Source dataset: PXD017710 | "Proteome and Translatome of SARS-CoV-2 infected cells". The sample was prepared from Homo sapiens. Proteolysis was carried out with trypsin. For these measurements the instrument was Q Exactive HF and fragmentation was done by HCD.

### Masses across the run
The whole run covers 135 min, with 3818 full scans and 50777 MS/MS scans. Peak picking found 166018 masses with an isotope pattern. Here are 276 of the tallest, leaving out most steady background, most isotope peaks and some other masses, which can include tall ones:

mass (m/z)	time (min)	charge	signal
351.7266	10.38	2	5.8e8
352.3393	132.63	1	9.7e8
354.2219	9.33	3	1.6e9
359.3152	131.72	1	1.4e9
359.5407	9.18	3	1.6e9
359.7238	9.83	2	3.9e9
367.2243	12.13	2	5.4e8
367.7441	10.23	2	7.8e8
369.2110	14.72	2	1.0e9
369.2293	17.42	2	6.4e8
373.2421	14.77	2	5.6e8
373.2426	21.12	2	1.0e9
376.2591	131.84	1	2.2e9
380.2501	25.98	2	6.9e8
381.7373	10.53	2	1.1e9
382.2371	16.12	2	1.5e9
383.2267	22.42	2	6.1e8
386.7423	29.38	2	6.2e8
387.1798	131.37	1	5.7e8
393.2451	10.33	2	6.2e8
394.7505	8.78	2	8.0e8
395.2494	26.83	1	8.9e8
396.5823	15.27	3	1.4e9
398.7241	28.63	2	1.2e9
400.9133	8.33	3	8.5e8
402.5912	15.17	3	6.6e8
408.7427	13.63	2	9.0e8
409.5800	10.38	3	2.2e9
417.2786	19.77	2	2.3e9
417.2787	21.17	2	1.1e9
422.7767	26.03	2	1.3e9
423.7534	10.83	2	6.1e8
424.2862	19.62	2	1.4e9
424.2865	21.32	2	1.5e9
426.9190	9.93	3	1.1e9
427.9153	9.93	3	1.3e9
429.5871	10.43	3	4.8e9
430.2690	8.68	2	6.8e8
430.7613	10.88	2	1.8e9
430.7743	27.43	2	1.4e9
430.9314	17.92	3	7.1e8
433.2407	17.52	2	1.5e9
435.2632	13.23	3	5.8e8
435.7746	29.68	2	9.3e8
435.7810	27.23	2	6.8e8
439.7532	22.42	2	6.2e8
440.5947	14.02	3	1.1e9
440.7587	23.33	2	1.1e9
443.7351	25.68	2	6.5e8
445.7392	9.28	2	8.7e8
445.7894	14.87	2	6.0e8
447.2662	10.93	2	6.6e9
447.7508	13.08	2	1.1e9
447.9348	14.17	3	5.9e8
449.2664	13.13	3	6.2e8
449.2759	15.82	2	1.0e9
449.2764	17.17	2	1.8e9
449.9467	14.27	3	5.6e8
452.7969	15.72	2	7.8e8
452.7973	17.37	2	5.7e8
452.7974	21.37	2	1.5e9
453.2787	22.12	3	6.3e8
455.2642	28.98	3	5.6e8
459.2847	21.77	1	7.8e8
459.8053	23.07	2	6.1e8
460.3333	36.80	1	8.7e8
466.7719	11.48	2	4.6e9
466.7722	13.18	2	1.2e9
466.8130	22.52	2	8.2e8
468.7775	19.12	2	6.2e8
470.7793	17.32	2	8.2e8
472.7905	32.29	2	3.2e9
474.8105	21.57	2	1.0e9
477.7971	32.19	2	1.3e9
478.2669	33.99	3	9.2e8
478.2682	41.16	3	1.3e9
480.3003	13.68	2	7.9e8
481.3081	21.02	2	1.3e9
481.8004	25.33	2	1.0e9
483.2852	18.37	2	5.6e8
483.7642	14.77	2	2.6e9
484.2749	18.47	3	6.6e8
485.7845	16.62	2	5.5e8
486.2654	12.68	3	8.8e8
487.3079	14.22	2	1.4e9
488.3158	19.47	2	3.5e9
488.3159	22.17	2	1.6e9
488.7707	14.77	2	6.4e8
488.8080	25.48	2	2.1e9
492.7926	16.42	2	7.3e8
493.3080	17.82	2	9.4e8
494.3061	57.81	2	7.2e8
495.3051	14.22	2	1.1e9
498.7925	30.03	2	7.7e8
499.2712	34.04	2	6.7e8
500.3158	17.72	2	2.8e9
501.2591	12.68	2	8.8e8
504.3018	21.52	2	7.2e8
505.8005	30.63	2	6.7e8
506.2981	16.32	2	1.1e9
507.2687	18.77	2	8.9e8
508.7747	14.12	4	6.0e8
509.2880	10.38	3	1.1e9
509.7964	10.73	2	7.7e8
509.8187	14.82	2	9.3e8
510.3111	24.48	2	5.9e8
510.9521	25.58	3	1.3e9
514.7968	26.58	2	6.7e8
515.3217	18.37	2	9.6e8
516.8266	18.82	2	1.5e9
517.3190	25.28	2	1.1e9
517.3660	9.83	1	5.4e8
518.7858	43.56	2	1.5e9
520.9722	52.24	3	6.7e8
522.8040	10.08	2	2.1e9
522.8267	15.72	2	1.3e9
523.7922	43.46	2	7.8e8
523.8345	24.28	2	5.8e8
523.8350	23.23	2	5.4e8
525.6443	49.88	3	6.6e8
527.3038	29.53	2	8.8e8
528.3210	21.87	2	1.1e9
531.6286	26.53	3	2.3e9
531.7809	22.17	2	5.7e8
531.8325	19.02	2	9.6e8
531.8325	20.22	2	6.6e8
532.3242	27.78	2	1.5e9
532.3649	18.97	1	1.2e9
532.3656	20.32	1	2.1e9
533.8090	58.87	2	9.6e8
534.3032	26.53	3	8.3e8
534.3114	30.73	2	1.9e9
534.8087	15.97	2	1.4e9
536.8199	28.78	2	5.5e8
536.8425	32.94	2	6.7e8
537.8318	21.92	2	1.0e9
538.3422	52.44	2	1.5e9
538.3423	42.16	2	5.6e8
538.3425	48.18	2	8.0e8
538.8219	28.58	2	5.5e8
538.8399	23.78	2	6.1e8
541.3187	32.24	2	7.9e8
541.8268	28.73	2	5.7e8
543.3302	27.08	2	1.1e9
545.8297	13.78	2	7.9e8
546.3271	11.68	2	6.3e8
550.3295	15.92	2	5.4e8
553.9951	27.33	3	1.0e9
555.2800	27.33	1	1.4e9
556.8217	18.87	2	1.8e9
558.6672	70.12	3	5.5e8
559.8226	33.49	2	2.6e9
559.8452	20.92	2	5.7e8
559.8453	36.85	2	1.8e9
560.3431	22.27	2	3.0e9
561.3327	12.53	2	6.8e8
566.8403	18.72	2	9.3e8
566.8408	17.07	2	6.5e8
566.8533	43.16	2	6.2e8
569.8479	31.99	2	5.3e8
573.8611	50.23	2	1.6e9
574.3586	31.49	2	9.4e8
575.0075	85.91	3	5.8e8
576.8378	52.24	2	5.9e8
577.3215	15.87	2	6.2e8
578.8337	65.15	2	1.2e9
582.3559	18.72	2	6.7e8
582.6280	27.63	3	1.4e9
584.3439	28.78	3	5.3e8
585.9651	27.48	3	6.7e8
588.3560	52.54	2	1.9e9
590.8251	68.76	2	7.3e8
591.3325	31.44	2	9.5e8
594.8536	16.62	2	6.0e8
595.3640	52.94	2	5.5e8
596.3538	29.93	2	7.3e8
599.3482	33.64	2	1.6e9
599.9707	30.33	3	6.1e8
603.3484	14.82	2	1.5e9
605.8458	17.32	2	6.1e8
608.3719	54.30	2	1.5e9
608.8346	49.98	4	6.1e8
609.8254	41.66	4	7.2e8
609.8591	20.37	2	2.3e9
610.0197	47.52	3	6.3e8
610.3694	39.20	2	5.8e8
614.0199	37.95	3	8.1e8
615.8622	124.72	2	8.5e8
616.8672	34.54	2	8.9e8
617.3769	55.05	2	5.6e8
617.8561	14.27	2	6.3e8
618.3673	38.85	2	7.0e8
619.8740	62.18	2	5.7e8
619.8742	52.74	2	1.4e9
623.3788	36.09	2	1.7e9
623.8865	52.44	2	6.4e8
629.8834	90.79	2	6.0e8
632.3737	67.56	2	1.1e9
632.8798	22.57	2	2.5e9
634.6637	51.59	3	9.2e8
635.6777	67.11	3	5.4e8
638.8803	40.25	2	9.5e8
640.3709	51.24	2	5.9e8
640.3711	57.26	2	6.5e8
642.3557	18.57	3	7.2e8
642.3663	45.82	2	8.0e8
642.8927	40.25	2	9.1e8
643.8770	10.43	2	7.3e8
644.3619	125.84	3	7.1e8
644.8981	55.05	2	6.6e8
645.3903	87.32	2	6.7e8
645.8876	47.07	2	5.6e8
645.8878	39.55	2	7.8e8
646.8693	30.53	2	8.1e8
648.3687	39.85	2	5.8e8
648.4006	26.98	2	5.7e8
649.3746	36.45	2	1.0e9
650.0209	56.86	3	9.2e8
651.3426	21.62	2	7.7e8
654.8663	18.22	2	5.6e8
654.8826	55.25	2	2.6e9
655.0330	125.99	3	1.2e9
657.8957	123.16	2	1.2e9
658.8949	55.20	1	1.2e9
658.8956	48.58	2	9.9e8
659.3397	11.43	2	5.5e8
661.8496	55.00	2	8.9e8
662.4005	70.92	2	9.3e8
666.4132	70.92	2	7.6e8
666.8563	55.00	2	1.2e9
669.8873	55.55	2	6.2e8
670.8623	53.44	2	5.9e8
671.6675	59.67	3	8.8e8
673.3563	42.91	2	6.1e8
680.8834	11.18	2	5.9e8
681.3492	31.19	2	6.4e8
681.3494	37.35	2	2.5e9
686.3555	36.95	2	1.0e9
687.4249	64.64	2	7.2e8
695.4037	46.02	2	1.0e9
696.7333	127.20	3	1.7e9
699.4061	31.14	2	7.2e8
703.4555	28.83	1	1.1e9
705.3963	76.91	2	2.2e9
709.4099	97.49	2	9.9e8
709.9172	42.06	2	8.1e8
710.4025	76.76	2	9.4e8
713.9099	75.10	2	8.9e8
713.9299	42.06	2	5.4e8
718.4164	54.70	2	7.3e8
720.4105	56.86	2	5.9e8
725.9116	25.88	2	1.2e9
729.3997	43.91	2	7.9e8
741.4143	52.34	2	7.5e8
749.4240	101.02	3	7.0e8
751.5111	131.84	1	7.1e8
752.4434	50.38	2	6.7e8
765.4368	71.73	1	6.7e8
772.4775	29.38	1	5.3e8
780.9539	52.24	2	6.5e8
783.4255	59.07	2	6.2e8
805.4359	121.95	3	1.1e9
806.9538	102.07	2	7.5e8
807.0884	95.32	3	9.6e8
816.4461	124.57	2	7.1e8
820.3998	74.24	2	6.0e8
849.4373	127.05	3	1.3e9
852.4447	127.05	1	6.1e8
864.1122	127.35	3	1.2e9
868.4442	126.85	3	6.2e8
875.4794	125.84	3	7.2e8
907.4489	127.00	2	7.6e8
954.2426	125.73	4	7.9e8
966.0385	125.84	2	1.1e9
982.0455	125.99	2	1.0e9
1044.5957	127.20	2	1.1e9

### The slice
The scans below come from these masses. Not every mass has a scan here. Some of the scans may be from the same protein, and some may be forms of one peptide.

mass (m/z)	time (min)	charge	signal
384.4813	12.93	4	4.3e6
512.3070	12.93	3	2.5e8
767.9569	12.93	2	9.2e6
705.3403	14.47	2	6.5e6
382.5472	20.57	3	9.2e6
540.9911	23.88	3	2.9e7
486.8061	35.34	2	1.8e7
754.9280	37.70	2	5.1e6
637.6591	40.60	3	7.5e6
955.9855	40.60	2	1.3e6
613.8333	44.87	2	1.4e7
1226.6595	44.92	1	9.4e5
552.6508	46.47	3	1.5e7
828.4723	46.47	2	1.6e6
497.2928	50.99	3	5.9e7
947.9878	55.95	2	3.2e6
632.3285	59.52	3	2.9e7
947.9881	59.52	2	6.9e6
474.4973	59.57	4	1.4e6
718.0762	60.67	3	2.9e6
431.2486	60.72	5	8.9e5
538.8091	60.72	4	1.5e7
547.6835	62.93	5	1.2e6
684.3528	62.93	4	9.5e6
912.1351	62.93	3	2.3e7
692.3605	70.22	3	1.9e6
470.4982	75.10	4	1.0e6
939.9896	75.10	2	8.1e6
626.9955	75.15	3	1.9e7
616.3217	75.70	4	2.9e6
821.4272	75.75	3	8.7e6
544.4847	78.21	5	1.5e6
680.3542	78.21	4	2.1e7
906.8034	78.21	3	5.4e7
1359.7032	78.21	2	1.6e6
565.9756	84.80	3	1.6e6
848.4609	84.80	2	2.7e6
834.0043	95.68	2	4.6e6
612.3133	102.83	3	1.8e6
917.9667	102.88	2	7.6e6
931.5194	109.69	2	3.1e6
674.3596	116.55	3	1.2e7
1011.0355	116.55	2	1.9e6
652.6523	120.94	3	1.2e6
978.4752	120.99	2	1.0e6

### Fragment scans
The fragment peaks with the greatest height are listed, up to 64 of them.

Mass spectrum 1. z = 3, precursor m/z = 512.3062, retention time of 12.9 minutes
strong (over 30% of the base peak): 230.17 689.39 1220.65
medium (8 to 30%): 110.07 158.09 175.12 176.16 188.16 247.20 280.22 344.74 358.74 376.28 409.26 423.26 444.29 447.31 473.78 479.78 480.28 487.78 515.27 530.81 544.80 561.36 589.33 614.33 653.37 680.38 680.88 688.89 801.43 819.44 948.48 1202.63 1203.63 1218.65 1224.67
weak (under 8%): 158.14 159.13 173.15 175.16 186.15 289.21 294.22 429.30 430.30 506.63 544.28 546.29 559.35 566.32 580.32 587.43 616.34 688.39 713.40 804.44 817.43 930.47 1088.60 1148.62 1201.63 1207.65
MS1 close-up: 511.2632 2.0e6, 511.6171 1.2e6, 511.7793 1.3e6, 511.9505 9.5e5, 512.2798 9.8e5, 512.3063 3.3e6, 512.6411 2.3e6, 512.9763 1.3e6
Annotated peaks: 376.28 (y1+ +K(tmt)), 447.31 (y2+ +A), 561.36 (y3+ +N), 819.44 (y5+ +EE), 948.48 (y6+ +E), 587.43 (b1+ +(tmt)-K(tmt)), 294.22 (b1++), 358.74 (b2++ +E), 423.26 (b3++ +E), 487.78 (b4++ +E), 1088.60 (b5+ +N), 544.80 (b5++), 580.32 (b6++ +A), 429.30 (y2-H2O+), 801.43 (y5-H2O+), 930.47 (y6-H2O+), 506.63 (precursor-NH3+++), 230.17 (intact tag)
Match: (tmt)-K(tmt)EEENAK(tmt)
ID confidence: confident, 99%
Close rivals: none

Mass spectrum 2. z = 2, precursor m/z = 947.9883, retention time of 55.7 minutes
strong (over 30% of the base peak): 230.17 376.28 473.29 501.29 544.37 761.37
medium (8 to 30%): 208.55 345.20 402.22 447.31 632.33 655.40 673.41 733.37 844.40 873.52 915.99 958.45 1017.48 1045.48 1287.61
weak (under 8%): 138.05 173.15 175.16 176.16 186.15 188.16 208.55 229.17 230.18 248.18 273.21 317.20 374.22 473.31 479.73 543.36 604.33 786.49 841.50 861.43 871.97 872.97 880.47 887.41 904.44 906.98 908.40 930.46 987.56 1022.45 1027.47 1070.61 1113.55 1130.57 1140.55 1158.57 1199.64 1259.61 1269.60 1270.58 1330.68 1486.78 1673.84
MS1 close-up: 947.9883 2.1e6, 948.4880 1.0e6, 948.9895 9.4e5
Annotated peaks: 376.28 (y1+ +K(tmt)), 447.31 (y2+ +A), 544.37 (y3+ +P), 673.41 (y4+ +E), 786.49 (y5+ +I), 873.52 (y6+ +S), 987.56 (y7+ +N), 345.20 (b1+ +(tmt)-D), 402.22 (b2+ +G), 501.29 (b3+ +V), 632.33 (b4+ +M), 761.37 (b5+ +E), 908.40 (b6+ +M(ox)), 1022.45 (b7+ +N), 655.40 (y4-H2O+), 1070.61 (y8-CH4SO+), 1199.64 (y9-CH4SO+), 1330.68 (y10-CH4SO+), 1486.78 (y12-CH4SO+), 844.40 (b6-CH4SO+), 958.45 (b7-CH4SO+), 1045.48 (b8-CH4SO+), 1158.57 (b9-CH4SO+), 1287.61 (b10-CH4SO+), 317.20 (a1+), 374.22 (a2+), 473.29 (a3+), 604.33 (a4+), 733.37 (a5+), 915.99 (precursor-CH4SO++), 230.17 (intact tag)
Match: (tmt)-DGVMEM(ox)NSIEPAK(tmt)
ID confidence: confident, 99%
Close rivals: none

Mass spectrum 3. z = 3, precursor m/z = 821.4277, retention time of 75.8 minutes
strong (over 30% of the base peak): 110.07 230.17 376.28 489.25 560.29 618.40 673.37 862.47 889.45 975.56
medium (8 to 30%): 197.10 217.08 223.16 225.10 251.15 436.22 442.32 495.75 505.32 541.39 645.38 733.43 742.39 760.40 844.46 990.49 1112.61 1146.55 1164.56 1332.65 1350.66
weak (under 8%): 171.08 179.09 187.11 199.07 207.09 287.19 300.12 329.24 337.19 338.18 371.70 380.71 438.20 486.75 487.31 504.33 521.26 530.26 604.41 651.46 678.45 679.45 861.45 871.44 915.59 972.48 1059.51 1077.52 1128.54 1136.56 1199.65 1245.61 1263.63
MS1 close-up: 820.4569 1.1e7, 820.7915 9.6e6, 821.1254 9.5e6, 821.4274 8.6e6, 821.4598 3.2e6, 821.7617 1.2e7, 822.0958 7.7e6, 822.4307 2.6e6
Annotated peaks: 376.28 (y1+ +K(tmt)), 505.32 (y2+ +E), 618.40 (y3+ +L), 733.43 (y4+ +D), 862.47 (y5+ +E), 975.56 (y6+ +I), 1112.61 (y7+ +H), 1199.65 (y8+ +S), 287.19 (b1+ +(tmt)-G), 489.25 (b3+ +SD), 560.29 (b4+ +A), 673.37 (b5+ +L), 760.40 (b6+ +S), 889.45 (b7+ +E), 990.49 (b8+ +T), 1077.52 (b9+ +S), 1164.56 (b10+ +S), 1263.63 (b11+ +V), 1350.66 (b12+ +S), 487.31 (y2-H2O+), 844.46 (y5-H2O+), 742.39 (b6-H2O+), 871.44 (b7-H2O+), 972.48 (b8-H2O+), 1059.51 (b9-H2O+), 1146.55 (b10-H2O+), 1245.61 (b11-H2O+), 1332.65 (b12-H2O+), 645.38 (a5+), 861.45 (a7+), 1136.56 (a10+), 187.11 (internal SV), 197.10 (internal SH-CO), 199.07 (internal SE-H2O), 207.09 (internal SH-H2O), 217.08 (internal SE), 223.16 (internal HI-CO), 225.10 (internal SH), 251.15 (internal HI), 338.18 (internal SHI), 110.07 (H immonium), 230.17 (intact tag)
Match: (tmt)-GSDALSETSSVSHIEDLEK(tmt)
ID confidence: confident, 99%
Close rivals: none

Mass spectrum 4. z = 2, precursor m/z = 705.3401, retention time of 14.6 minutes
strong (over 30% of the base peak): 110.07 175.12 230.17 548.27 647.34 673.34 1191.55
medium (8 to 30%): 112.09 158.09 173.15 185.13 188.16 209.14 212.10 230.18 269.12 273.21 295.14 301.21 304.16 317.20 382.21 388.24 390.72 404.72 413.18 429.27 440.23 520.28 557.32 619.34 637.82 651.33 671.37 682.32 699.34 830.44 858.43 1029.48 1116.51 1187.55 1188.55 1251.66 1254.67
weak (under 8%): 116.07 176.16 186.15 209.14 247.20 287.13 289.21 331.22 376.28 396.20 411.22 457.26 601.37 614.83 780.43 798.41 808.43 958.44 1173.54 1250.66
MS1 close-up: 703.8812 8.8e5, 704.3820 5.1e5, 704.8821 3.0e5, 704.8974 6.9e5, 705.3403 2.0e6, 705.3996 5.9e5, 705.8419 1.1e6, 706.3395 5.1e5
Annotated peaks: 175.12 (y1+ +R), 304.16 (y2+ +E), 317.20 (b1+ +(tmt)-S), 388.24 (b2+ +A), 548.27 (b3+ +C(cam)), 647.34 (b4+ +V), 858.43 (b6+ +PN), 158.09 (y1-NH3+), 287.13 (y2-NH3+), 699.34 (y6-CH4SO+), 798.41 (y7-CH4SO+), 958.44 (y8-CH4SO+), 1029.48 (y9-CH4SO+), 289.21 (a1+), 520.28 (a3+), 619.34 (a4+), 830.44 (a6+), 673.34 (precursor-CH4SO++), 112.09 (R-NH3 immonium), 230.17 (intact tag)
Match: (tmt)-SAC(cam)VPNM(ox)TER
ID confidence: confident, 99%
Close rivals: none

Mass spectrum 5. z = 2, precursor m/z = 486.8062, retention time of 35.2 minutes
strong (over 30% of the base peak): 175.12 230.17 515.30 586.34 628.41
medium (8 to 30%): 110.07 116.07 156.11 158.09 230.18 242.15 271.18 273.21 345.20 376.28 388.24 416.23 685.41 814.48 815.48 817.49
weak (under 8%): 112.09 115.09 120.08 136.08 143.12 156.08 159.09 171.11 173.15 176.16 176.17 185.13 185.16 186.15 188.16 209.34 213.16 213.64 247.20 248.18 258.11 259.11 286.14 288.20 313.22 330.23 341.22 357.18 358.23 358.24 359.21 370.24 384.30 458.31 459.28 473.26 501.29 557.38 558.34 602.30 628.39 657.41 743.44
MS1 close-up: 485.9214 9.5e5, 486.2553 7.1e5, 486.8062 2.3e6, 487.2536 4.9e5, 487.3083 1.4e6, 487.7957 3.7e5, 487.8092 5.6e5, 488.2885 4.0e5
Annotated peaks: 175.12 (y1+ +R), 288.20 (y2+ +I), 458.31 (y4+ +AV), 557.38 (y5+ +V), 628.41 (y6+ +A), 345.20 (b1+ +(tmt)-D), 416.23 (b2+ +A), 515.30 (b3+ +V), 586.34 (b4+ +A), 685.41 (b5+ +V), 158.09 (y1-NH3+), 271.18 (y2-NH3+), 370.24 (y3-NH3+), 388.24 (a2+), 558.34 (a4+), 657.41 (a5+), 143.12 (internal AV-CO), 171.11 (internal AV), 185.16 (internal VI-CO), 213.16 (internal VI), 242.15 (internal AVA), 341.22 (internal AVAV), 112.09 (R-NH3 immonium), 230.17 (intact tag)
Match: (tmt)-DAVAVIR
ID confidence: confident, 99%
Close rivals: none

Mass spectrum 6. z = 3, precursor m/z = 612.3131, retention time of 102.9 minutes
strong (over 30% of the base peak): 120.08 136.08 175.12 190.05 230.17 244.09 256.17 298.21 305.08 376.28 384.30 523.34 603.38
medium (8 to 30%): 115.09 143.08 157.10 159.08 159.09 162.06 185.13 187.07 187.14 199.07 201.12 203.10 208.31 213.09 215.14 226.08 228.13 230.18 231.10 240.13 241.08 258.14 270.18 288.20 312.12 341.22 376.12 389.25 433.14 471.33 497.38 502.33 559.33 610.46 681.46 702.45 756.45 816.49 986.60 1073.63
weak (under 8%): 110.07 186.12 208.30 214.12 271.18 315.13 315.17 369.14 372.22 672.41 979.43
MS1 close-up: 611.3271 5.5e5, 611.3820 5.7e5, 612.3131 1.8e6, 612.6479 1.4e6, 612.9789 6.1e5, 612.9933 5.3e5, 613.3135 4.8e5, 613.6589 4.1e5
Annotated peaks: 175.12 (y1+ +R), 288.20 (y2+ +I), 389.25 (y3+ +T), 502.33 (y4+ +L), 603.38 (y5+ +T), 702.45 (y6+ +V), 816.49 (y7+ +N), 986.60 (y9+ +GL), 1073.63 (y10+ +S), 190.05 (b1+ +(ac)-M(ox)), 305.08 (b2+ +D), 376.12 (b3+ +A), 433.14 (b4+ +G), 271.18 (y2-NH3+), 372.22 (y3-NH3+), 186.12 (y3-H2O++), 241.08 (b2-CH4SO+), 312.12 (b3-CH4SO+), 369.14 (b4-CH4SO+), 162.06 (a1+), 228.13 (internal AGV), 240.13 (internal GVT-H2O), 244.09 (internal DAG), 258.14 (internal GVT), 315.17 (internal NVT)
Match: (ac)-M(ox)DAGVTESGLNVTLTIR
ID confidence: confident, 99%
Close rivals: none

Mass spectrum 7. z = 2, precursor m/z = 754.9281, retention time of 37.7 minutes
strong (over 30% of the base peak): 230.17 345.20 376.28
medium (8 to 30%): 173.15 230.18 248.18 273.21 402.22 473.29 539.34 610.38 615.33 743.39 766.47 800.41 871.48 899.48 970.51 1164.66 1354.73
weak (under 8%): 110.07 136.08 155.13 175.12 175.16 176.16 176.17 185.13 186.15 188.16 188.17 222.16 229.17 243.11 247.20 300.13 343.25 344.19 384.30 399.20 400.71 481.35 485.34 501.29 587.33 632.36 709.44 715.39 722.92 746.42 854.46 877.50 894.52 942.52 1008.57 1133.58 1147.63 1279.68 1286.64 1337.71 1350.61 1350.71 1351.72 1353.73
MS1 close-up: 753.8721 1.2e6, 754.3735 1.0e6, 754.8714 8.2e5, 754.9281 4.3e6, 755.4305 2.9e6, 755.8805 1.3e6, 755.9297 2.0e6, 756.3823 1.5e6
Annotated peaks: 376.28 (y1+ +K(tmt)), 539.34 (y2+ +Y), 610.38 (y3+ +A), 709.44 (y4+ +V), 766.47 (y5+ +G), 894.52 (y6+ +Q), 1008.57 (y7+ +N), 1164.66 (y9+ +GV), 345.20 (b1+ +(tmt)-N(deam)), 402.22 (b2+ +G), 501.29 (b3+ +V), 615.33 (b4+ +N), 743.39 (b5+ +Q), 800.41 (b6+ +G), 899.48 (b7+ +V), 970.51 (b8+ +A), 1133.58 (b9+ +Y), 877.50 (y6-NH3+), 1147.63 (y9-NH3+), 473.29 (a3+), 587.33 (a4+), 715.39 (a5+), 871.48 (a7+), 942.52 (a8+), 746.42 (precursor-NH3++), 243.11 (internal NQ), 300.13 (internal NQG), 399.20 (internal GVNQ), 136.08 (Y immonium), 230.17 (intact tag)
Match: (tmt)-N(deam)GVNQGVAYK(tmt)
ID confidence: confident, 99%
Close rivals: none

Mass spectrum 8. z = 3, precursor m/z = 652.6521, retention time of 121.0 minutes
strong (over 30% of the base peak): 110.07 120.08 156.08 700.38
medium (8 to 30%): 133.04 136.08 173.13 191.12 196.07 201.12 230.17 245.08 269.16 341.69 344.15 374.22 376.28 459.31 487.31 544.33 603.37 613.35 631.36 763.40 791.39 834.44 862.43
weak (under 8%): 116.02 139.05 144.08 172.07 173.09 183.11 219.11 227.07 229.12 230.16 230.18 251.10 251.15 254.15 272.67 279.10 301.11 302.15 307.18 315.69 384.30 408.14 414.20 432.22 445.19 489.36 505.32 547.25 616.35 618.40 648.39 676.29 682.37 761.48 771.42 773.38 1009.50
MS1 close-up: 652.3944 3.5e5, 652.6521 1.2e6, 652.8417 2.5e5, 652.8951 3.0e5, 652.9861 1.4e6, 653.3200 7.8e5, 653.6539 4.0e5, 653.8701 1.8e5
Annotated peaks: 156.08 (y1+ +H), 269.16 (y2+ +L), 432.22 (y3+ +Y), 547.25 (y4+ +D), 676.29 (y5+ +E), 374.22 (b2+ +(tmt)-SG), 487.31 (b3+ +I), 544.33 (b4+ +G), 631.36 (b5+ +S), 791.39 (b6+ +C(cam)), 862.43 (b7+ +A), 1009.50 (b8+ +F), 251.15 (y2-H2O+), 613.35 (b5-H2O+), 773.38 (b6-H2O+), 459.31 (a3+), 603.37 (a5+), 763.40 (a6+), 834.44 (a7+), 173.09 (internal AT), 173.13 (internal TV-CO), 183.11 (internal TV-H2O), 191.12 (internal AF-CO), 201.12 (internal TV), 219.11 (internal AF), 227.07 (internal ED-H2O), 229.12 (internal VE), 245.08 (internal ED), 251.10 (internal DY-CO), 279.10 (internal DY), 344.15 (internal VED), 408.14 (internal EDY), 445.19 (internal TVED), 110.07 (H immonium), 120.08 (F immonium), 133.04 (C(cam) immonium), 136.08 (Y immonium), 230.17 (intact tag)
Match: (tmt)-SGIGSC(cam)AFATVEDYLH
ID confidence: confident, 99%
Close rivals: none

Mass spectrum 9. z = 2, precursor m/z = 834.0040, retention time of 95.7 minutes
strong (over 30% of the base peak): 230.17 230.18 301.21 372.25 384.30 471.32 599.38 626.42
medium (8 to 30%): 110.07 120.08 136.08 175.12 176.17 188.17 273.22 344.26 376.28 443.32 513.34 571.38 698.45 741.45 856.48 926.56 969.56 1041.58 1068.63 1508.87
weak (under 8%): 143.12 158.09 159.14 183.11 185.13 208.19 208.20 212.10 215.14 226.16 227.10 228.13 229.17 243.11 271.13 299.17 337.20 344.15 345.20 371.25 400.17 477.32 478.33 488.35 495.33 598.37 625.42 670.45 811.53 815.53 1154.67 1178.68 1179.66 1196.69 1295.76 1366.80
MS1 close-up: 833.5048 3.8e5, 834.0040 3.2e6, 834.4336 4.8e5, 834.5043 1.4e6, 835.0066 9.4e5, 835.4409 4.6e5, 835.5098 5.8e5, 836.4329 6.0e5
Annotated peaks: nothing assigned
Match: no peptide assigned

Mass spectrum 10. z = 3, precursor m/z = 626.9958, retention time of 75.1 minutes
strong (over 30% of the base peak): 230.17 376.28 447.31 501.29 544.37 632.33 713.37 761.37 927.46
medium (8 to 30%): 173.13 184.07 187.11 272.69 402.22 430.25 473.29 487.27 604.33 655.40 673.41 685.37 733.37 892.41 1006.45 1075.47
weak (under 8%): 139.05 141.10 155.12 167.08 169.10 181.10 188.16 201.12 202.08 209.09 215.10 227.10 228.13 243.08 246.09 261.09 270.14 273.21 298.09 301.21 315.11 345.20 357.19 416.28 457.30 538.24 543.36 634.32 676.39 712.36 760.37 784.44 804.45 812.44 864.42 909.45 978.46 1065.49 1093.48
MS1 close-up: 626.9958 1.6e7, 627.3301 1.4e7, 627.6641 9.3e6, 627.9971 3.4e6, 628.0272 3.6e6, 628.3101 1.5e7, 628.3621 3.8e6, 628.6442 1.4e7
Compared with scan 2, the neutral mass is about 16.00 Da lighter. The peaks in common include scan 2's b2+, b3+, b4+, b5+, y1+, y2+, y3+ and y4+. Shifted by that mass: that scan's b6+ to 892.41, b7+ to 1006.45.
Annotated peaks: 376.28 (y1+ +K(tmt)), 447.31 (y2+ +A), 544.37 (y3+ +P), 272.69 (y3++), 673.41 (y4+ +E), 345.20 (b1+ +(tmt)-D), 402.22 (b2+ +G), 501.29 (b3+ +V), 632.33 (b4+ +M), 761.37 (b5+ +E), 892.41 (b6+ +M), 1006.45 (b7+ +N), 1093.48 (b8+ +S), 655.40 (y4-H2O+), 1075.47 (b8-H2O+), 473.29 (a3+), 604.33 (a4+), 733.37 (a5+), 864.42 (a6+), 978.46 (a7+), 1065.49 (a8+), 141.10 (internal PA-CO), 169.10 (internal PA), 173.13 (internal SI-CO), 184.07 (internal NS-H2O), 201.12 (internal SI), 202.08 (internal NS), 209.09 (internal EP-H2O), 227.10 (internal EP), 243.08 (internal ME-H2O), 246.09 (internal MN), 261.09 (internal ME), 230.17 (intact tag)
Match: (tmt)-DGVMEMNSIEPAK(tmt)
ID confidence: confident, 99%
Close rivals: none

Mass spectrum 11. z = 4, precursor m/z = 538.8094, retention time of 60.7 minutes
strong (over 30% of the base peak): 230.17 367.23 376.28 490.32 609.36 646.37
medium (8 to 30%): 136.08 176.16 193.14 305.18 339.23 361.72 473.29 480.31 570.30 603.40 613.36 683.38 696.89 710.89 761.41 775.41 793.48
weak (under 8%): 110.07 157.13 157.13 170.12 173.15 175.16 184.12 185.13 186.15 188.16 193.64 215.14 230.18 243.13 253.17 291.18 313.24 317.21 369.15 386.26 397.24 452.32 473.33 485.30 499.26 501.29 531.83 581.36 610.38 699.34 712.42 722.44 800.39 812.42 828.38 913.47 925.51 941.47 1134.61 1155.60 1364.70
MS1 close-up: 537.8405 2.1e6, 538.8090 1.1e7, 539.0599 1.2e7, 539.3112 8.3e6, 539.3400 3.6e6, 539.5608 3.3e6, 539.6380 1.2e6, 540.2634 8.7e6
Annotated peaks: 376.28 (y1+ +K(tmt)), 367.23 (b1+ +(tmt)-H), 184.12 (b1++), 480.31 (b2+ +I), 609.36 (b3+ +E), 305.18 (b3++), 722.44 (b4+ +I), 361.72 (b4++), 696.89 (b10++), 339.23 (a1+), 452.32 (a2+), 581.36 (a3+), 110.07 (H immonium), 230.17 (intact tag)
Match: (tmt)-HIEIRDQALSNAQAK(tmt)
ID confidence: fairly confident, 85%
Close rivals: none

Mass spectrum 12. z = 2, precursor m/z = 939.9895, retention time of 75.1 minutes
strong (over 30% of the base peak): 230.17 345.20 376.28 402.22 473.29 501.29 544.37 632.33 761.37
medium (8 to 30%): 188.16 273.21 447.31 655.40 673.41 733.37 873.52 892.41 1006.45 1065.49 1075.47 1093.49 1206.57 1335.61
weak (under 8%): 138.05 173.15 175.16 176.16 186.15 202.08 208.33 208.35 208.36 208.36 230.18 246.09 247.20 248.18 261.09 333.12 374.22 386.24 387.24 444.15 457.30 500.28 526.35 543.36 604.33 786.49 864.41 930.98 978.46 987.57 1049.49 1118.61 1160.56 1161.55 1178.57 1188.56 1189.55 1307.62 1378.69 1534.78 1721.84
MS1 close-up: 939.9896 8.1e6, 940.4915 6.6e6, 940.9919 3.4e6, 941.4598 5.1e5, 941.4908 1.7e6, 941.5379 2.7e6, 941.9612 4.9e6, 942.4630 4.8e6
The same neutral mass as scan 10, in a different charge state and at about the same time. Recurring here: that scan's b5+, b6+, b7+, b8+, y1+, y2+, y3+ and y4+.
Annotated peaks: 376.28 (y1+ +K(tmt)), 447.31 (y2+ +A), 544.37 (y3+ +P), 673.41 (y4+ +E), 786.49 (y5+ +I), 873.52 (y6+ +S), 987.57 (y7+ +N), 1118.61 (y8+ +M), 1378.69 (y10+ +ME), 1534.78 (y12+ +GV), 345.20 (b1+ +(tmt)-D), 402.22 (b2+ +G), 501.29 (b3+ +V), 632.33 (b4+ +M), 761.37 (b5+ +E), 892.41 (b6+ +M), 1006.45 (b7+ +N), 1093.49 (b8+ +S), 1206.57 (b9+ +I), 1335.61 (b10+ +E), 526.35 (y3-H2O+), 655.40 (y4-H2O+), 1075.47 (b8-H2O+), 1188.56 (b9-H2O+), 1189.55 (b9-NH3+), 374.22 (a2+), 473.29 (a3+), 604.33 (a4+), 733.37 (a5+), 864.41 (a6+), 978.46 (a7+), 1065.49 (a8+), 1178.57 (a9+), 1307.62 (a10+), 930.98 (precursor-H2O++), 202.08 (internal NS), 246.09 (internal MN), 261.09 (internal ME), 333.12 (internal MNS), 230.17 (intact tag)
Match: (tmt)-DGVMEMNSIEPAK(tmt)
ID confidence: confident, 99%
Close rivals: none

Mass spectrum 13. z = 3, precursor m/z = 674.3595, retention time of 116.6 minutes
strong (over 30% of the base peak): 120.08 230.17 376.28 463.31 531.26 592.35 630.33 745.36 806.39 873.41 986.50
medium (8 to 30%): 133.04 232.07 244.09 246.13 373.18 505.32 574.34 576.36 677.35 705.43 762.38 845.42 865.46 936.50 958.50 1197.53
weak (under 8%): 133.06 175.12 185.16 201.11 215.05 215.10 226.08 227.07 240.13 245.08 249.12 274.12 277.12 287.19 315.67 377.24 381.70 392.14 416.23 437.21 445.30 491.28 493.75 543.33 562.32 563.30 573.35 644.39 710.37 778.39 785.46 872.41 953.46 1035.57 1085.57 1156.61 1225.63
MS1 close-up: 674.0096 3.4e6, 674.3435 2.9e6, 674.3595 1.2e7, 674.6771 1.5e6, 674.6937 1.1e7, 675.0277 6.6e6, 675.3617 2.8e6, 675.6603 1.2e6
Annotated peaks: 376.28 (y1+ +K(tmt)), 463.31 (y2+ +S), 592.35 (y3+ +E), 705.43 (y4+ +I), 865.46 (y5+ +C(cam)), 936.50 (y6+ +A), 1035.57 (y7+ +V), 287.19 (b1+ +(tmt)-G), 416.23 (b2+ +E), 531.26 (b3+ +D), 630.33 (b4+ +V), 745.36 (b5+ +D), 873.41 (b6+ +Q), 986.50 (b7+ +L), 1085.57 (b8+ +V), 1156.61 (b9+ +A), 445.30 (y2-H2O+), 574.34 (y3-H2O+), 845.42 (a6+), 958.50 (a7+), 215.10 (internal DV), 227.07 (internal ED-H2O), 232.07 (internal AC(cam)), 244.09 (internal DQ), 245.08 (internal ED), 246.13 (internal C(cam)I-CO), 274.12 (internal C(cam)I), 133.04 (C(cam) immonium), 230.17 (intact tag)
Match: (tmt)-GEDVDQLVAC(cam)IESK(tmt)
ID confidence: confident, 99%
Close rivals: none

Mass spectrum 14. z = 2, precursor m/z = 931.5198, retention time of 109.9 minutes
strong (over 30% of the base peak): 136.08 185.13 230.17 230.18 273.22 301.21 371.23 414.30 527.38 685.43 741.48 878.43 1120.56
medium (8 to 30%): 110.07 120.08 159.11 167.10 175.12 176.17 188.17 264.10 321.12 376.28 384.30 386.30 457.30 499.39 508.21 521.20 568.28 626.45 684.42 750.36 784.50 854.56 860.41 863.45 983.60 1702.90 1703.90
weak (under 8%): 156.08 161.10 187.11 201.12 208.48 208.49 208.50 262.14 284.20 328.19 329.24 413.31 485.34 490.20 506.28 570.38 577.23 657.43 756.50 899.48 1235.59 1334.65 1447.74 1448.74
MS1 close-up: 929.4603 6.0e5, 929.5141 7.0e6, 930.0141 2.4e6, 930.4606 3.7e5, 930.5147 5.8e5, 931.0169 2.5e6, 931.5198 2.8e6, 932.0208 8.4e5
Annotated peaks: nothing assigned
Match: no reliable match

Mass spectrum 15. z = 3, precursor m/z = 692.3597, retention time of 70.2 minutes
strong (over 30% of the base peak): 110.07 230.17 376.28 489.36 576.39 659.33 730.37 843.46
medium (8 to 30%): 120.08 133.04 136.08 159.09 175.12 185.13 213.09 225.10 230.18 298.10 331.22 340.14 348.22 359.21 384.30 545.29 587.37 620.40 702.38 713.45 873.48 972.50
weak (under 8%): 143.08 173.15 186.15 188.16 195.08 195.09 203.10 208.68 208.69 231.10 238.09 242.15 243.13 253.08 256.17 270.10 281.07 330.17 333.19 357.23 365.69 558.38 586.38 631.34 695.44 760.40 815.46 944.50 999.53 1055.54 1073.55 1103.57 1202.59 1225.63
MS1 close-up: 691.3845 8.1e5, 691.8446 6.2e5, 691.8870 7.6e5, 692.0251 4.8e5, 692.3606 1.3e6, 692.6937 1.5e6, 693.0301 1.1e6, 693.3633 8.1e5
Annotated peaks: 376.28 (y1+ +K(tmt)), 489.36 (y2+ +L), 576.39 (y3+ +S), 713.45 (y4+ +H), 357.23 (y4++), 873.48 (y5+ +C(cam)), 1103.57 (y7+ +TE), 359.21 (b1+ +(tmt)-E), 545.29 (b2+ +W), 659.33 (b3+ +N), 730.37 (b4+ +A), 843.46 (b5+ +L), 972.50 (b6+ +E), 1073.55 (b7+ +T), 1202.59 (b8+ +E), 558.38 (y3-H2O+), 695.44 (y4-H2O+), 348.22 (y4-H2O++), 1055.54 (b7-H2O+), 331.22 (a1+), 631.34 (a3+), 702.38 (a4+), 815.46 (a5+), 944.50 (a6+), 185.13 (internal AL), 203.10 (internal ET-CO), 213.09 (internal ET-H2O), 225.10 (internal HS), 231.10 (internal ET), 243.13 (internal LE), 270.10 (internal C(cam)H-CO), 298.10 (internal C(cam)H), 110.07 (H immonium), 133.04 (C(cam) immonium), 159.09 (W immonium), 230.17 (intact tag)
Match: (tmt)-EWNALETEC(cam)HSLK(tmt)
ID confidence: confident, 99%
Close rivals: none

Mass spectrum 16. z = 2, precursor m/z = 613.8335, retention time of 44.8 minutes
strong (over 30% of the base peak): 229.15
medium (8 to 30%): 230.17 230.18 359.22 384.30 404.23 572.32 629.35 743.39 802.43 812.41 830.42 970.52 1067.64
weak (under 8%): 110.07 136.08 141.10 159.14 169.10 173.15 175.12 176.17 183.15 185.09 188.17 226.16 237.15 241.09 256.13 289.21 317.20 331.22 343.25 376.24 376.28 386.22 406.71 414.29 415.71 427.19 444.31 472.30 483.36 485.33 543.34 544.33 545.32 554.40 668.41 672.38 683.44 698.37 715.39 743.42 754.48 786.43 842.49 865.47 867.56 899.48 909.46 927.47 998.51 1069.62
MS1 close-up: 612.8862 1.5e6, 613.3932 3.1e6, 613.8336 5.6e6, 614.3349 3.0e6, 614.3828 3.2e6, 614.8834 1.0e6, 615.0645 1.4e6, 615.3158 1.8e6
Annotated peaks: 229.15 (y2+ +PL), 317.20 (b1+ +(tmt)-S), 404.23 (b2+ +S), 572.32 (b4+ +PA), 629.35 (b5+ +G), 743.39 (b6+ +N), 830.42 (b7+ +S), 927.47 (b8+ +P), 998.51 (b9+ +A), 386.22 (b2-H2O+), 812.41 (b7-H2O+), 909.46 (b8-H2O+), 289.21 (a1+), 376.24 (a2+), 544.33 (a4+), 715.39 (a6+), 802.43 (a7+), 899.48 (a8+), 970.52 (a9+), 141.10 (internal PA-CO), 169.10 (internal PA), 185.09 (internal SP), 256.13 (internal SPA), 427.19 (internal PAGNS), 230.17 (intact tag)
Match: (tmt)-SSPAGNSPAPL
ID confidence: confident, 99%
Close rivals: none

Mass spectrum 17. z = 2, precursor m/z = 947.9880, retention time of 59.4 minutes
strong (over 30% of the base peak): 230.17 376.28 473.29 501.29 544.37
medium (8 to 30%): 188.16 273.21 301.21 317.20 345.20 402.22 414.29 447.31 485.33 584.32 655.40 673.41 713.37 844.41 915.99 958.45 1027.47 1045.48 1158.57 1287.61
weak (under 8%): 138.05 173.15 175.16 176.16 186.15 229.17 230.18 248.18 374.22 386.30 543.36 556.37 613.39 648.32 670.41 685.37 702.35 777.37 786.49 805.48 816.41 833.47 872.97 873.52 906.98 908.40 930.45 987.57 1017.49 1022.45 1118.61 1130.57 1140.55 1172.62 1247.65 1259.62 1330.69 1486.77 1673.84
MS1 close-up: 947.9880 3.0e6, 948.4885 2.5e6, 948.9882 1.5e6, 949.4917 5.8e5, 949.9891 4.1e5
The same precursor as scan 2, but 4 min later. A modification may sit on another residue here, which would move the fragments between the two sites. Recurring here: scan 2's b7+, y1+, y2+, y3+, y4+, y5+, y6+ and y7+.
Annotated peaks: 376.28 (y1+ +K(tmt)), 447.31 (y2+ +A), 544.37 (y3+ +P), 673.41 (y4+ +E), 786.49 (y5+ +I), 873.52 (y6+ +S), 987.57 (y7+ +N), 1118.61 (y8+ +M), 1247.65 (y9+ +E), 345.20 (b1+ +(tmt)-D), 402.22 (b2+ +G), 501.29 (b3+ +V), 648.32 (b4+ +M(ox)), 777.37 (b5+ +E), 908.40 (b6+ +M), 1022.45 (b7+ +N), 655.40 (y4-H2O+), 1330.69 (y10-CH4SO+), 1486.77 (y12-CH4SO+), 584.32 (b4-CH4SO+), 713.37 (b5-CH4SO+), 844.41 (b6-CH4SO+), 958.45 (b7-CH4SO+), 1045.48 (b8-CH4SO+), 1158.57 (b9-CH4SO+), 1287.61 (b10-CH4SO+), 317.20 (a1+), 374.22 (a2+), 473.29 (a3+), 915.99 (precursor-CH4SO++), 230.17 (intact tag)
Match: (tmt)-DGVM(ox)EMNSIEPAK(tmt)
ID confidence: confident, 99%
Close rivals: none

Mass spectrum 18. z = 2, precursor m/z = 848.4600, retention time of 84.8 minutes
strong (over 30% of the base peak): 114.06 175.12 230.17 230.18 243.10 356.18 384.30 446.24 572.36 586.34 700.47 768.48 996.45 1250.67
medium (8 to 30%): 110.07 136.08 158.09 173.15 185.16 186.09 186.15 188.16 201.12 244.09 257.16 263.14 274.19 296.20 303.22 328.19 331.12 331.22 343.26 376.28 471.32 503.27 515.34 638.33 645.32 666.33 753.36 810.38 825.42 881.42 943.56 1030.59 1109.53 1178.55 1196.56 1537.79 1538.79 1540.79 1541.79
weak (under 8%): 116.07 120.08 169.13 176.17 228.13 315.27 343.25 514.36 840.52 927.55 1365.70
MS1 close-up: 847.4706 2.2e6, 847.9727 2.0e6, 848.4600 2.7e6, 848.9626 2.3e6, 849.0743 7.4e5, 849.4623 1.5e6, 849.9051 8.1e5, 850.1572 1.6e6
Annotated peaks: 175.12 (y1+ +R), 274.19 (y2+ +V), 700.47 (y6+), 943.56 (y9+ +GAD), 1030.59 (y10+ +S), 1250.67 (y12+ +GY), 1365.70 (y13+ +D), 331.22 (b1+ +(tmt)-T), 446.24 (b2+ +D), 503.27 (b3+ +G), 666.33 (b4+ +Y), 753.36 (b5+ +S), 810.38 (b6+ +G), 881.42 (b7+ +A), 996.45 (b8+ +D), 1109.53 (b9+ +I), 1196.56 (b10+ +S), 158.09 (y1-NH3+), 257.16 (y2-NH3+), 1178.55 (b10-H2O+), 303.22 (a1+), 638.33 (a4+), 244.09 (internal GAD), 331.12 (internal SGAD), 136.08 (Y immonium), 230.17 (intact tag)
Match: (tmt)-TDGYSGADISIIVR
ID confidence: confident, 99%
Close rivals: none

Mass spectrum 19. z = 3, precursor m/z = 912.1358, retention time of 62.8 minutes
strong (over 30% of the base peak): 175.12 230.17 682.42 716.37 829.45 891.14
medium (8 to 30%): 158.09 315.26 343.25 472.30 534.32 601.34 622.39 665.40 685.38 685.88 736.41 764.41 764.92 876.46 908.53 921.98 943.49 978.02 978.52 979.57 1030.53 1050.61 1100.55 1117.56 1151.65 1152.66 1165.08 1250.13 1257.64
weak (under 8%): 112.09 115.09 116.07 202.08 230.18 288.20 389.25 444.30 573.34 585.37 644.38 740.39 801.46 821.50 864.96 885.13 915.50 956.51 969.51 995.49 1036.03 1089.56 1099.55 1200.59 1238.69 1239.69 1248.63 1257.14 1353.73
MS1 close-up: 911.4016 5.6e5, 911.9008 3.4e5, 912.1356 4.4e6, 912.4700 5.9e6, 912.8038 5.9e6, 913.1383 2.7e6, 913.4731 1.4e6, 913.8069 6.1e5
Annotated peaks: 175.12 (y1+ +R), 288.20 (y2+ +L), 389.25 (y3+ +T), 585.37 (y5+ +PV), 682.42 (y6+ +P), 534.32 (y10++), 685.38 (y13++ +NST), 343.25 (b1+ +(tmt)-L), 472.30 (b2+ +E), 601.34 (b3+ +E), 716.37 (b4+ +D), 829.45 (b5+ +I), 943.49 (b6+ +N), 1030.53 (b7+ +S), 1117.56 (b8+ +S), 158.09 (y1-NH3+), 665.40 (y6-NH3+), 821.50 (y7-NH3+), 908.53 (y8-NH3+), 979.57 (y9-NH3+), 1050.61 (y10-NH3+), 1151.65 (y11-NH3+), 1238.69 (y12-NH3+), 1099.55 (b8-H2O+), 1200.59 (b9-CH4SO+), 315.26 (a1+), 444.30 (a2+), 573.34 (a3+), 801.46 (a5+), 915.50 (a6+), 1089.56 (a8+), 202.08 (internal NS), 112.09 (R-NH3 immonium), 230.17 (intact tag), 685.88 (y13++ iso1), 1152.66 (y11-NH3+ iso1), 1239.69 (y12-NH3+ iso1)
Match: (tmt)-LEEDINSSM(ox)TNSTAASRPPVTLR
ID confidence: confident, 99%
Close rivals: none

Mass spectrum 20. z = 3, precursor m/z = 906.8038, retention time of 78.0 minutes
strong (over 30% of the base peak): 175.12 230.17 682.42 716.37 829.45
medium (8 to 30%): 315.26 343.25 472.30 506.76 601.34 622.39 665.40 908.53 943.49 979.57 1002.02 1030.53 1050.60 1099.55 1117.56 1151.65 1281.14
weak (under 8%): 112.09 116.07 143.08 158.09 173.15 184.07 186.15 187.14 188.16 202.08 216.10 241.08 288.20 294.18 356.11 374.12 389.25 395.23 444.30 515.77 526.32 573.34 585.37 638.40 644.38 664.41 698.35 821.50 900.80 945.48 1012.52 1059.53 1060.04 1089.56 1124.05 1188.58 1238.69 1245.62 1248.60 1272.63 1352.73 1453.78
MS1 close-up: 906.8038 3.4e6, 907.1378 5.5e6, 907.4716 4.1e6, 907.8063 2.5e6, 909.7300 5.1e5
Against scan 19, the neutral mass is about 16.00 Da lighter. The peaks in common include that scan's b6+, b7+, b8+, y1+, y2+, y3+, y5+ and y6+.
Annotated peaks: 175.12 (y1+ +R), 288.20 (y2+ +L), 389.25 (y3+ +T), 585.37 (y5+ +PV), 682.42 (y6+ +P), 945.48 (y18++), 1002.02 (y19++ +I), 1059.53 (y20++ +D), 1124.05 (y21++ +E), 1188.58 (y22++ +E), 343.25 (b1+ +(tmt)-L), 472.30 (b2+ +E), 601.34 (b3+ +E), 716.37 (b4+ +D), 829.45 (b5+ +I), 943.49 (b6+ +N), 1030.53 (b7+ +S), 1117.56 (b8+ +S), 1248.60 (b9+ +M), 158.09 (y1-NH3+), 664.41 (y6-H2O+), 665.40 (y6-NH3+), 821.50 (y7-NH3+), 908.53 (y8-NH3+), 979.57 (y9-NH3+), 1050.60 (y10-NH3+), 1151.65 (y11-NH3+), 1238.69 (y12-NH3+), 1352.73 (y13-NH3+), 1453.78 (y14-NH3+), 698.35 (b4-H2O+), 1012.52 (b7-H2O+), 1099.55 (b8-H2O+), 315.26 (a1+), 444.30 (a2+), 573.34 (a3+), 1089.56 (a8+), 900.80 (precursor-H2O+++), 143.08 (internal AA), 184.07 (internal NS-H2O), 202.08 (internal NS), 216.10 (internal TN), 294.18 (internal PPV), 356.11 (internal EED-H2O), 374.12 (internal EED), 395.23 (internal PPVT), 112.09 (R-NH3 immonium), 230.17 (intact tag), 1060.04 (y20++ iso1)
Match: (tmt)-LEEDINSSMTNSTAASRPPVTLR
ID confidence: confident, 99%
Close rivals: none

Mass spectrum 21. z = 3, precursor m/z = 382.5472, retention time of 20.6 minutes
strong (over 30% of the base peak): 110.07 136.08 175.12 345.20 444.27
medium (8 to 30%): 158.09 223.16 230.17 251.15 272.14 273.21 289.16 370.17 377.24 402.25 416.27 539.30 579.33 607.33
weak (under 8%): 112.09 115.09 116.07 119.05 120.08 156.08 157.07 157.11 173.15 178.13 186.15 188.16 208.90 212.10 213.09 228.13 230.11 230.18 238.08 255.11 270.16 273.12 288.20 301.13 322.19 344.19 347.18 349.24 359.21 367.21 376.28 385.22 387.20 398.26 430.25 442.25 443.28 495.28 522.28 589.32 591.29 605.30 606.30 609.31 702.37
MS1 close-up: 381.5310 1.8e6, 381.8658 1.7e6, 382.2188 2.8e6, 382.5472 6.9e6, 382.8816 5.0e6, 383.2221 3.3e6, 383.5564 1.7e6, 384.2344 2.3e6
Annotated peaks: 175.12 (y1+ +R), 289.16 (y2+ +N), 402.25 (y3+ +L), 539.30 (y4+ +H), 270.16 (y4++), 702.37 (y5+ +Y), 345.20 (b1+ +(tmt)-D), 444.27 (b2+ +V), 607.33 (b3+ +Y), 157.11 (y1-H2O+), 158.09 (y1-NH3+), 272.14 (y2-NH3+), 385.22 (y3-NH3+), 522.28 (y4-NH3+), 589.32 (b3-H2O+), 416.27 (a2+), 579.33 (a3+), 223.16 (internal HL-CO), 228.13 (internal LN), 251.15 (internal HL), 301.13 (internal YH), 110.07 (H immonium), 112.09 (R-NH3 immonium), 136.08 (Y immonium), 230.17 (intact tag)
Match: (tmt)-DVYHLNR
ID confidence: confident, 99%
Close rivals: none

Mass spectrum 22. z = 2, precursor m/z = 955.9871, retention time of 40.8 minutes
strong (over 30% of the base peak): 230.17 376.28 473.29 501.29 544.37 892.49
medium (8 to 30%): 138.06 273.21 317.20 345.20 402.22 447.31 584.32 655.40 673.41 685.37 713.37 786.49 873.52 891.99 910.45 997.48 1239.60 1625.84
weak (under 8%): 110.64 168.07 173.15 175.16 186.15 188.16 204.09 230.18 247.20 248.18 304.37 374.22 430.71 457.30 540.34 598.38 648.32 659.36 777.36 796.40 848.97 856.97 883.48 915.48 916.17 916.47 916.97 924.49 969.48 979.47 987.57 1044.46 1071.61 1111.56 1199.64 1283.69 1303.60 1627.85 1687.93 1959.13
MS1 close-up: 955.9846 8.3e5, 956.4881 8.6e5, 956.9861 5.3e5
Against scan 2, this peptide measures about 16.00 Da heavier. The peaks in common include that scan's b3+, y1+, y2+, y3+, y4+, y5+, y6+ and y7+. Shifted by that mass: scan 2's b4+ to 648.32, b5+ to 777.36.
Annotated peaks: 376.28 (y1+ +K(tmt)), 447.31 (y2+ +A), 544.37 (y3+ +P), 673.41 (y4+ +E), 786.49 (y5+ +I), 873.52 (y6+ +S), 987.57 (y7+ +N), 345.20 (b1+ +(tmt)-D), 402.22 (b2+ +G), 501.29 (b3+ +V), 648.32 (b4+ +M(ox)), 777.36 (b5+ +E), 655.40 (y4-H2O+), 1199.64 (y9-CH4SO+), 584.32 (b4-CH4SO+), 713.37 (b5-CH4SO+), 1303.60 (b10-CH4SO+), 317.20 (a1+), 374.22 (a2+), 473.29 (a3+), 230.17 (intact tag)
Match: (tmt)-DGVM(ox)EM(ox)NSIEPAK(tmt)
ID confidence: confident, 99%
Close rivals: none

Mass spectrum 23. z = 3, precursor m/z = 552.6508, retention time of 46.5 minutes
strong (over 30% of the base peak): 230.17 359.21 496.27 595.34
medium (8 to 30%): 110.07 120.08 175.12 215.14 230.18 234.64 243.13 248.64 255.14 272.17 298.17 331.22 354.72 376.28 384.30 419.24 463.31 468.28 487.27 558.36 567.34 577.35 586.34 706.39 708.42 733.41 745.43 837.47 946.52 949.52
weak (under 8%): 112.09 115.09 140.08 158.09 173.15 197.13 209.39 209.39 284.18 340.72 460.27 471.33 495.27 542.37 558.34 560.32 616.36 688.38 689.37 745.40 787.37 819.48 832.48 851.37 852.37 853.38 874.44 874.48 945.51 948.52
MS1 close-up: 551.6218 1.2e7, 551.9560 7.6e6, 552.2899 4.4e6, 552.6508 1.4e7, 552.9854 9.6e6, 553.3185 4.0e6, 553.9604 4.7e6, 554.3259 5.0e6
Annotated peaks: 376.28 (y1+ +K(tmt)), 463.31 (y2+ +S), 577.35 (y3+ +N), 706.39 (y4+ +E), 819.48 (y5+ +L), 948.52 (y6+ +E), 359.21 (b1+ +(tmt)-E), 496.27 (b2+ +H), 248.64 (b2++), 595.34 (b3+ +V), 298.17 (b3++), 708.42 (b4+ +L), 354.72 (b4++), 837.47 (b5+ +E), 419.24 (b5++), 560.32 (y3-NH3+), 688.38 (y4-H2O+), 689.37 (y4-NH3+), 331.22 (a1+), 468.28 (a2+), 567.34 (a3+), 215.14 (internal LE-CO), 243.13 (internal LE), 110.07 (H immonium), 230.17 (intact tag)
Match: (tmt)-EHVLELENSK(tmt)
ID confidence: confident, 99%
Close rivals: none

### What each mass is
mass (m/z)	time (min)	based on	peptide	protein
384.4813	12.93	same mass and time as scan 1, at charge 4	(tmt)-K(tmt)EEENAK(tmt)	SLC2A3
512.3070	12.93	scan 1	(tmt)-K(tmt)EEENAK(tmt)	SLC2A3
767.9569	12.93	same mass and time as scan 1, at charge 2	(tmt)-K(tmt)EEENAK(tmt)	SLC2A3
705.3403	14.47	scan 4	(tmt)-SAC(cam)VPNM(ox)TER	PEG10 (or a close relative)
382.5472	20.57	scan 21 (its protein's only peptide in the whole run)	(tmt)-DVYHLNR	MAZ (or a close relative) (rests on one peptide)
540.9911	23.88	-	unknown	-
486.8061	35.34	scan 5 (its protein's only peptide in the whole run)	(tmt)-DAVAVIR	XPNPEP2 (rests on one peptide)
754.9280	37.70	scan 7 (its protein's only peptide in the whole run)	(tmt)-N(deam)GVNQGVAYK(tmt)	ASH2L (rests on one peptide)
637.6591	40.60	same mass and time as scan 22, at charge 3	(tmt)-DGVM(ox)EM(ox)NSIEPAK(tmt)	SLC2A3
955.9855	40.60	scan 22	(tmt)-DGVM(ox)EM(ox)NSIEPAK(tmt)	SLC2A3
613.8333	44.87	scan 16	(tmt)-SSPAGNSPAPL	PEG10 (or a close relative)
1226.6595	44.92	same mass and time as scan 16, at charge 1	(tmt)-SSPAGNSPAPL	PEG10 (or a close relative)
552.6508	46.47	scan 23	(tmt)-EHVLELENSK(tmt)	AKAP1
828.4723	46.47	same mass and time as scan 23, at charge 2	(tmt)-EHVLELENSK(tmt)	AKAP1
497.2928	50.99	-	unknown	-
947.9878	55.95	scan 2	(tmt)-DGVMEM(ox)NSIEPAK(tmt)	SLC2A3
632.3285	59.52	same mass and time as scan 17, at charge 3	(tmt)-DGVM(ox)EMNSIEPAK(tmt)	SLC2A3
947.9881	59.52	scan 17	(tmt)-DGVM(ox)EMNSIEPAK(tmt)	SLC2A3
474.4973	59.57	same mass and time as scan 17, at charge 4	(tmt)-DGVM(ox)EMNSIEPAK(tmt)	SLC2A3
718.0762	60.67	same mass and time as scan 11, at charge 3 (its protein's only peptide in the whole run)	(tmt)-HIEIRDQALSNAQAK(tmt)	AMOT (rests on one peptide)
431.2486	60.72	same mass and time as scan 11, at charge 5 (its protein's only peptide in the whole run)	(tmt)-HIEIRDQALSNAQAK(tmt)	AMOT (rests on one peptide)
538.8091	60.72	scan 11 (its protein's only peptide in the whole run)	(tmt)-HIEIRDQALSNAQAK(tmt)	AMOT (rests on one peptide)
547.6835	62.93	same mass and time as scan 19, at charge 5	(tmt)-LEEDINSSM(ox)TNSTAASRPPVTLR	PCBP1
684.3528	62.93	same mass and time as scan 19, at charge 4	(tmt)-LEEDINSSM(ox)TNSTAASRPPVTLR	PCBP1
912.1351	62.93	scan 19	(tmt)-LEEDINSSM(ox)TNSTAASRPPVTLR	PCBP1
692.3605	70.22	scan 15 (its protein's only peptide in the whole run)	(tmt)-EWNALETEC(cam)HSLK(tmt)	SLMAP (rests on one peptide)
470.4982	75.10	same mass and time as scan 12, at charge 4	(tmt)-DGVMEMNSIEPAK(tmt)	SLC2A3
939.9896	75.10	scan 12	(tmt)-DGVMEMNSIEPAK(tmt)	SLC2A3
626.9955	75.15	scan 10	(tmt)-DGVMEMNSIEPAK(tmt)	SLC2A3
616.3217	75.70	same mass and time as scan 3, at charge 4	(tmt)-GSDALSETSSVSHIEDLEK(tmt)	PDXDC1
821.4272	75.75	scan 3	(tmt)-GSDALSETSSVSHIEDLEK(tmt)	PDXDC1
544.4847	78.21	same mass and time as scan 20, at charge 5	(tmt)-LEEDINSSMTNSTAASRPPVTLR	PCBP1
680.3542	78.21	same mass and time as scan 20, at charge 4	(tmt)-LEEDINSSMTNSTAASRPPVTLR	PCBP1
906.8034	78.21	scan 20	(tmt)-LEEDINSSMTNSTAASRPPVTLR	PCBP1
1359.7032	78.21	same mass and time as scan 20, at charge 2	(tmt)-LEEDINSSMTNSTAASRPPVTLR	PCBP1
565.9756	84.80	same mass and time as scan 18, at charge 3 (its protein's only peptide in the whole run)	(tmt)-TDGYSGADISIIVR	VPS4B (rests on one peptide)
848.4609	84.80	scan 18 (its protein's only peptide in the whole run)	(tmt)-TDGYSGADISIIVR	VPS4B (rests on one peptide)
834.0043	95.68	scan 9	unknown	-
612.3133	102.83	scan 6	(ac)-M(ox)DAGVTESGLNVTLTIR	PCBP1
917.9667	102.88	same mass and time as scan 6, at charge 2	(ac)-M(ox)DAGVTESGLNVTLTIR	PCBP1
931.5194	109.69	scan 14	unknown	-
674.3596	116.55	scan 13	(tmt)-GEDVDQLVAC(cam)IESK(tmt)	PDXDC1
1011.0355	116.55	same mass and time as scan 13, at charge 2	(tmt)-GEDVDQLVAC(cam)IESK(tmt)	PDXDC1
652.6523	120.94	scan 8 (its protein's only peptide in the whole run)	(tmt)-SGIGSC(cam)AFATVEDYLH	RANBP9 (rests on one peptide)
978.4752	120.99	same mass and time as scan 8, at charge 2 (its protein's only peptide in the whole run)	(tmt)-SGIGSC(cam)AFATVEDYLH	RANBP9 (rests on one peptide)

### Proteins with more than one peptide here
- Scans 1, 2, 10, 12, 17 and 22: 2 peptides of Solute carrier family 2, facilitated glucose transporter member 3 (SLC2A3, P11169). These scans cover residues 217-223 and 478-490 of its 496 residues.
- Scans 3 and 13: 2 peptides of Pyridoxal-dependent decarboxylase domain-containing protein 1 (PDXDC1, Q6P996). These scans cover residues 472-485 and 713-731 of its 788 residues.
- Scans 4 and 16: 2 peptides of Isoform 3 of Retrotransposon-derived protein PEG10 (PEG10, Q86TG7-3). These scans cover residues 29-38 and 349-359 of its 359 residues. Each could also come from a close relative.
- Scans 6, 19 and 20: 2 peptides of Poly(rC)-binding protein 1 (PCBP1, Q15365). These scans cover residues 1-17 and 79-101 of its 356 residues.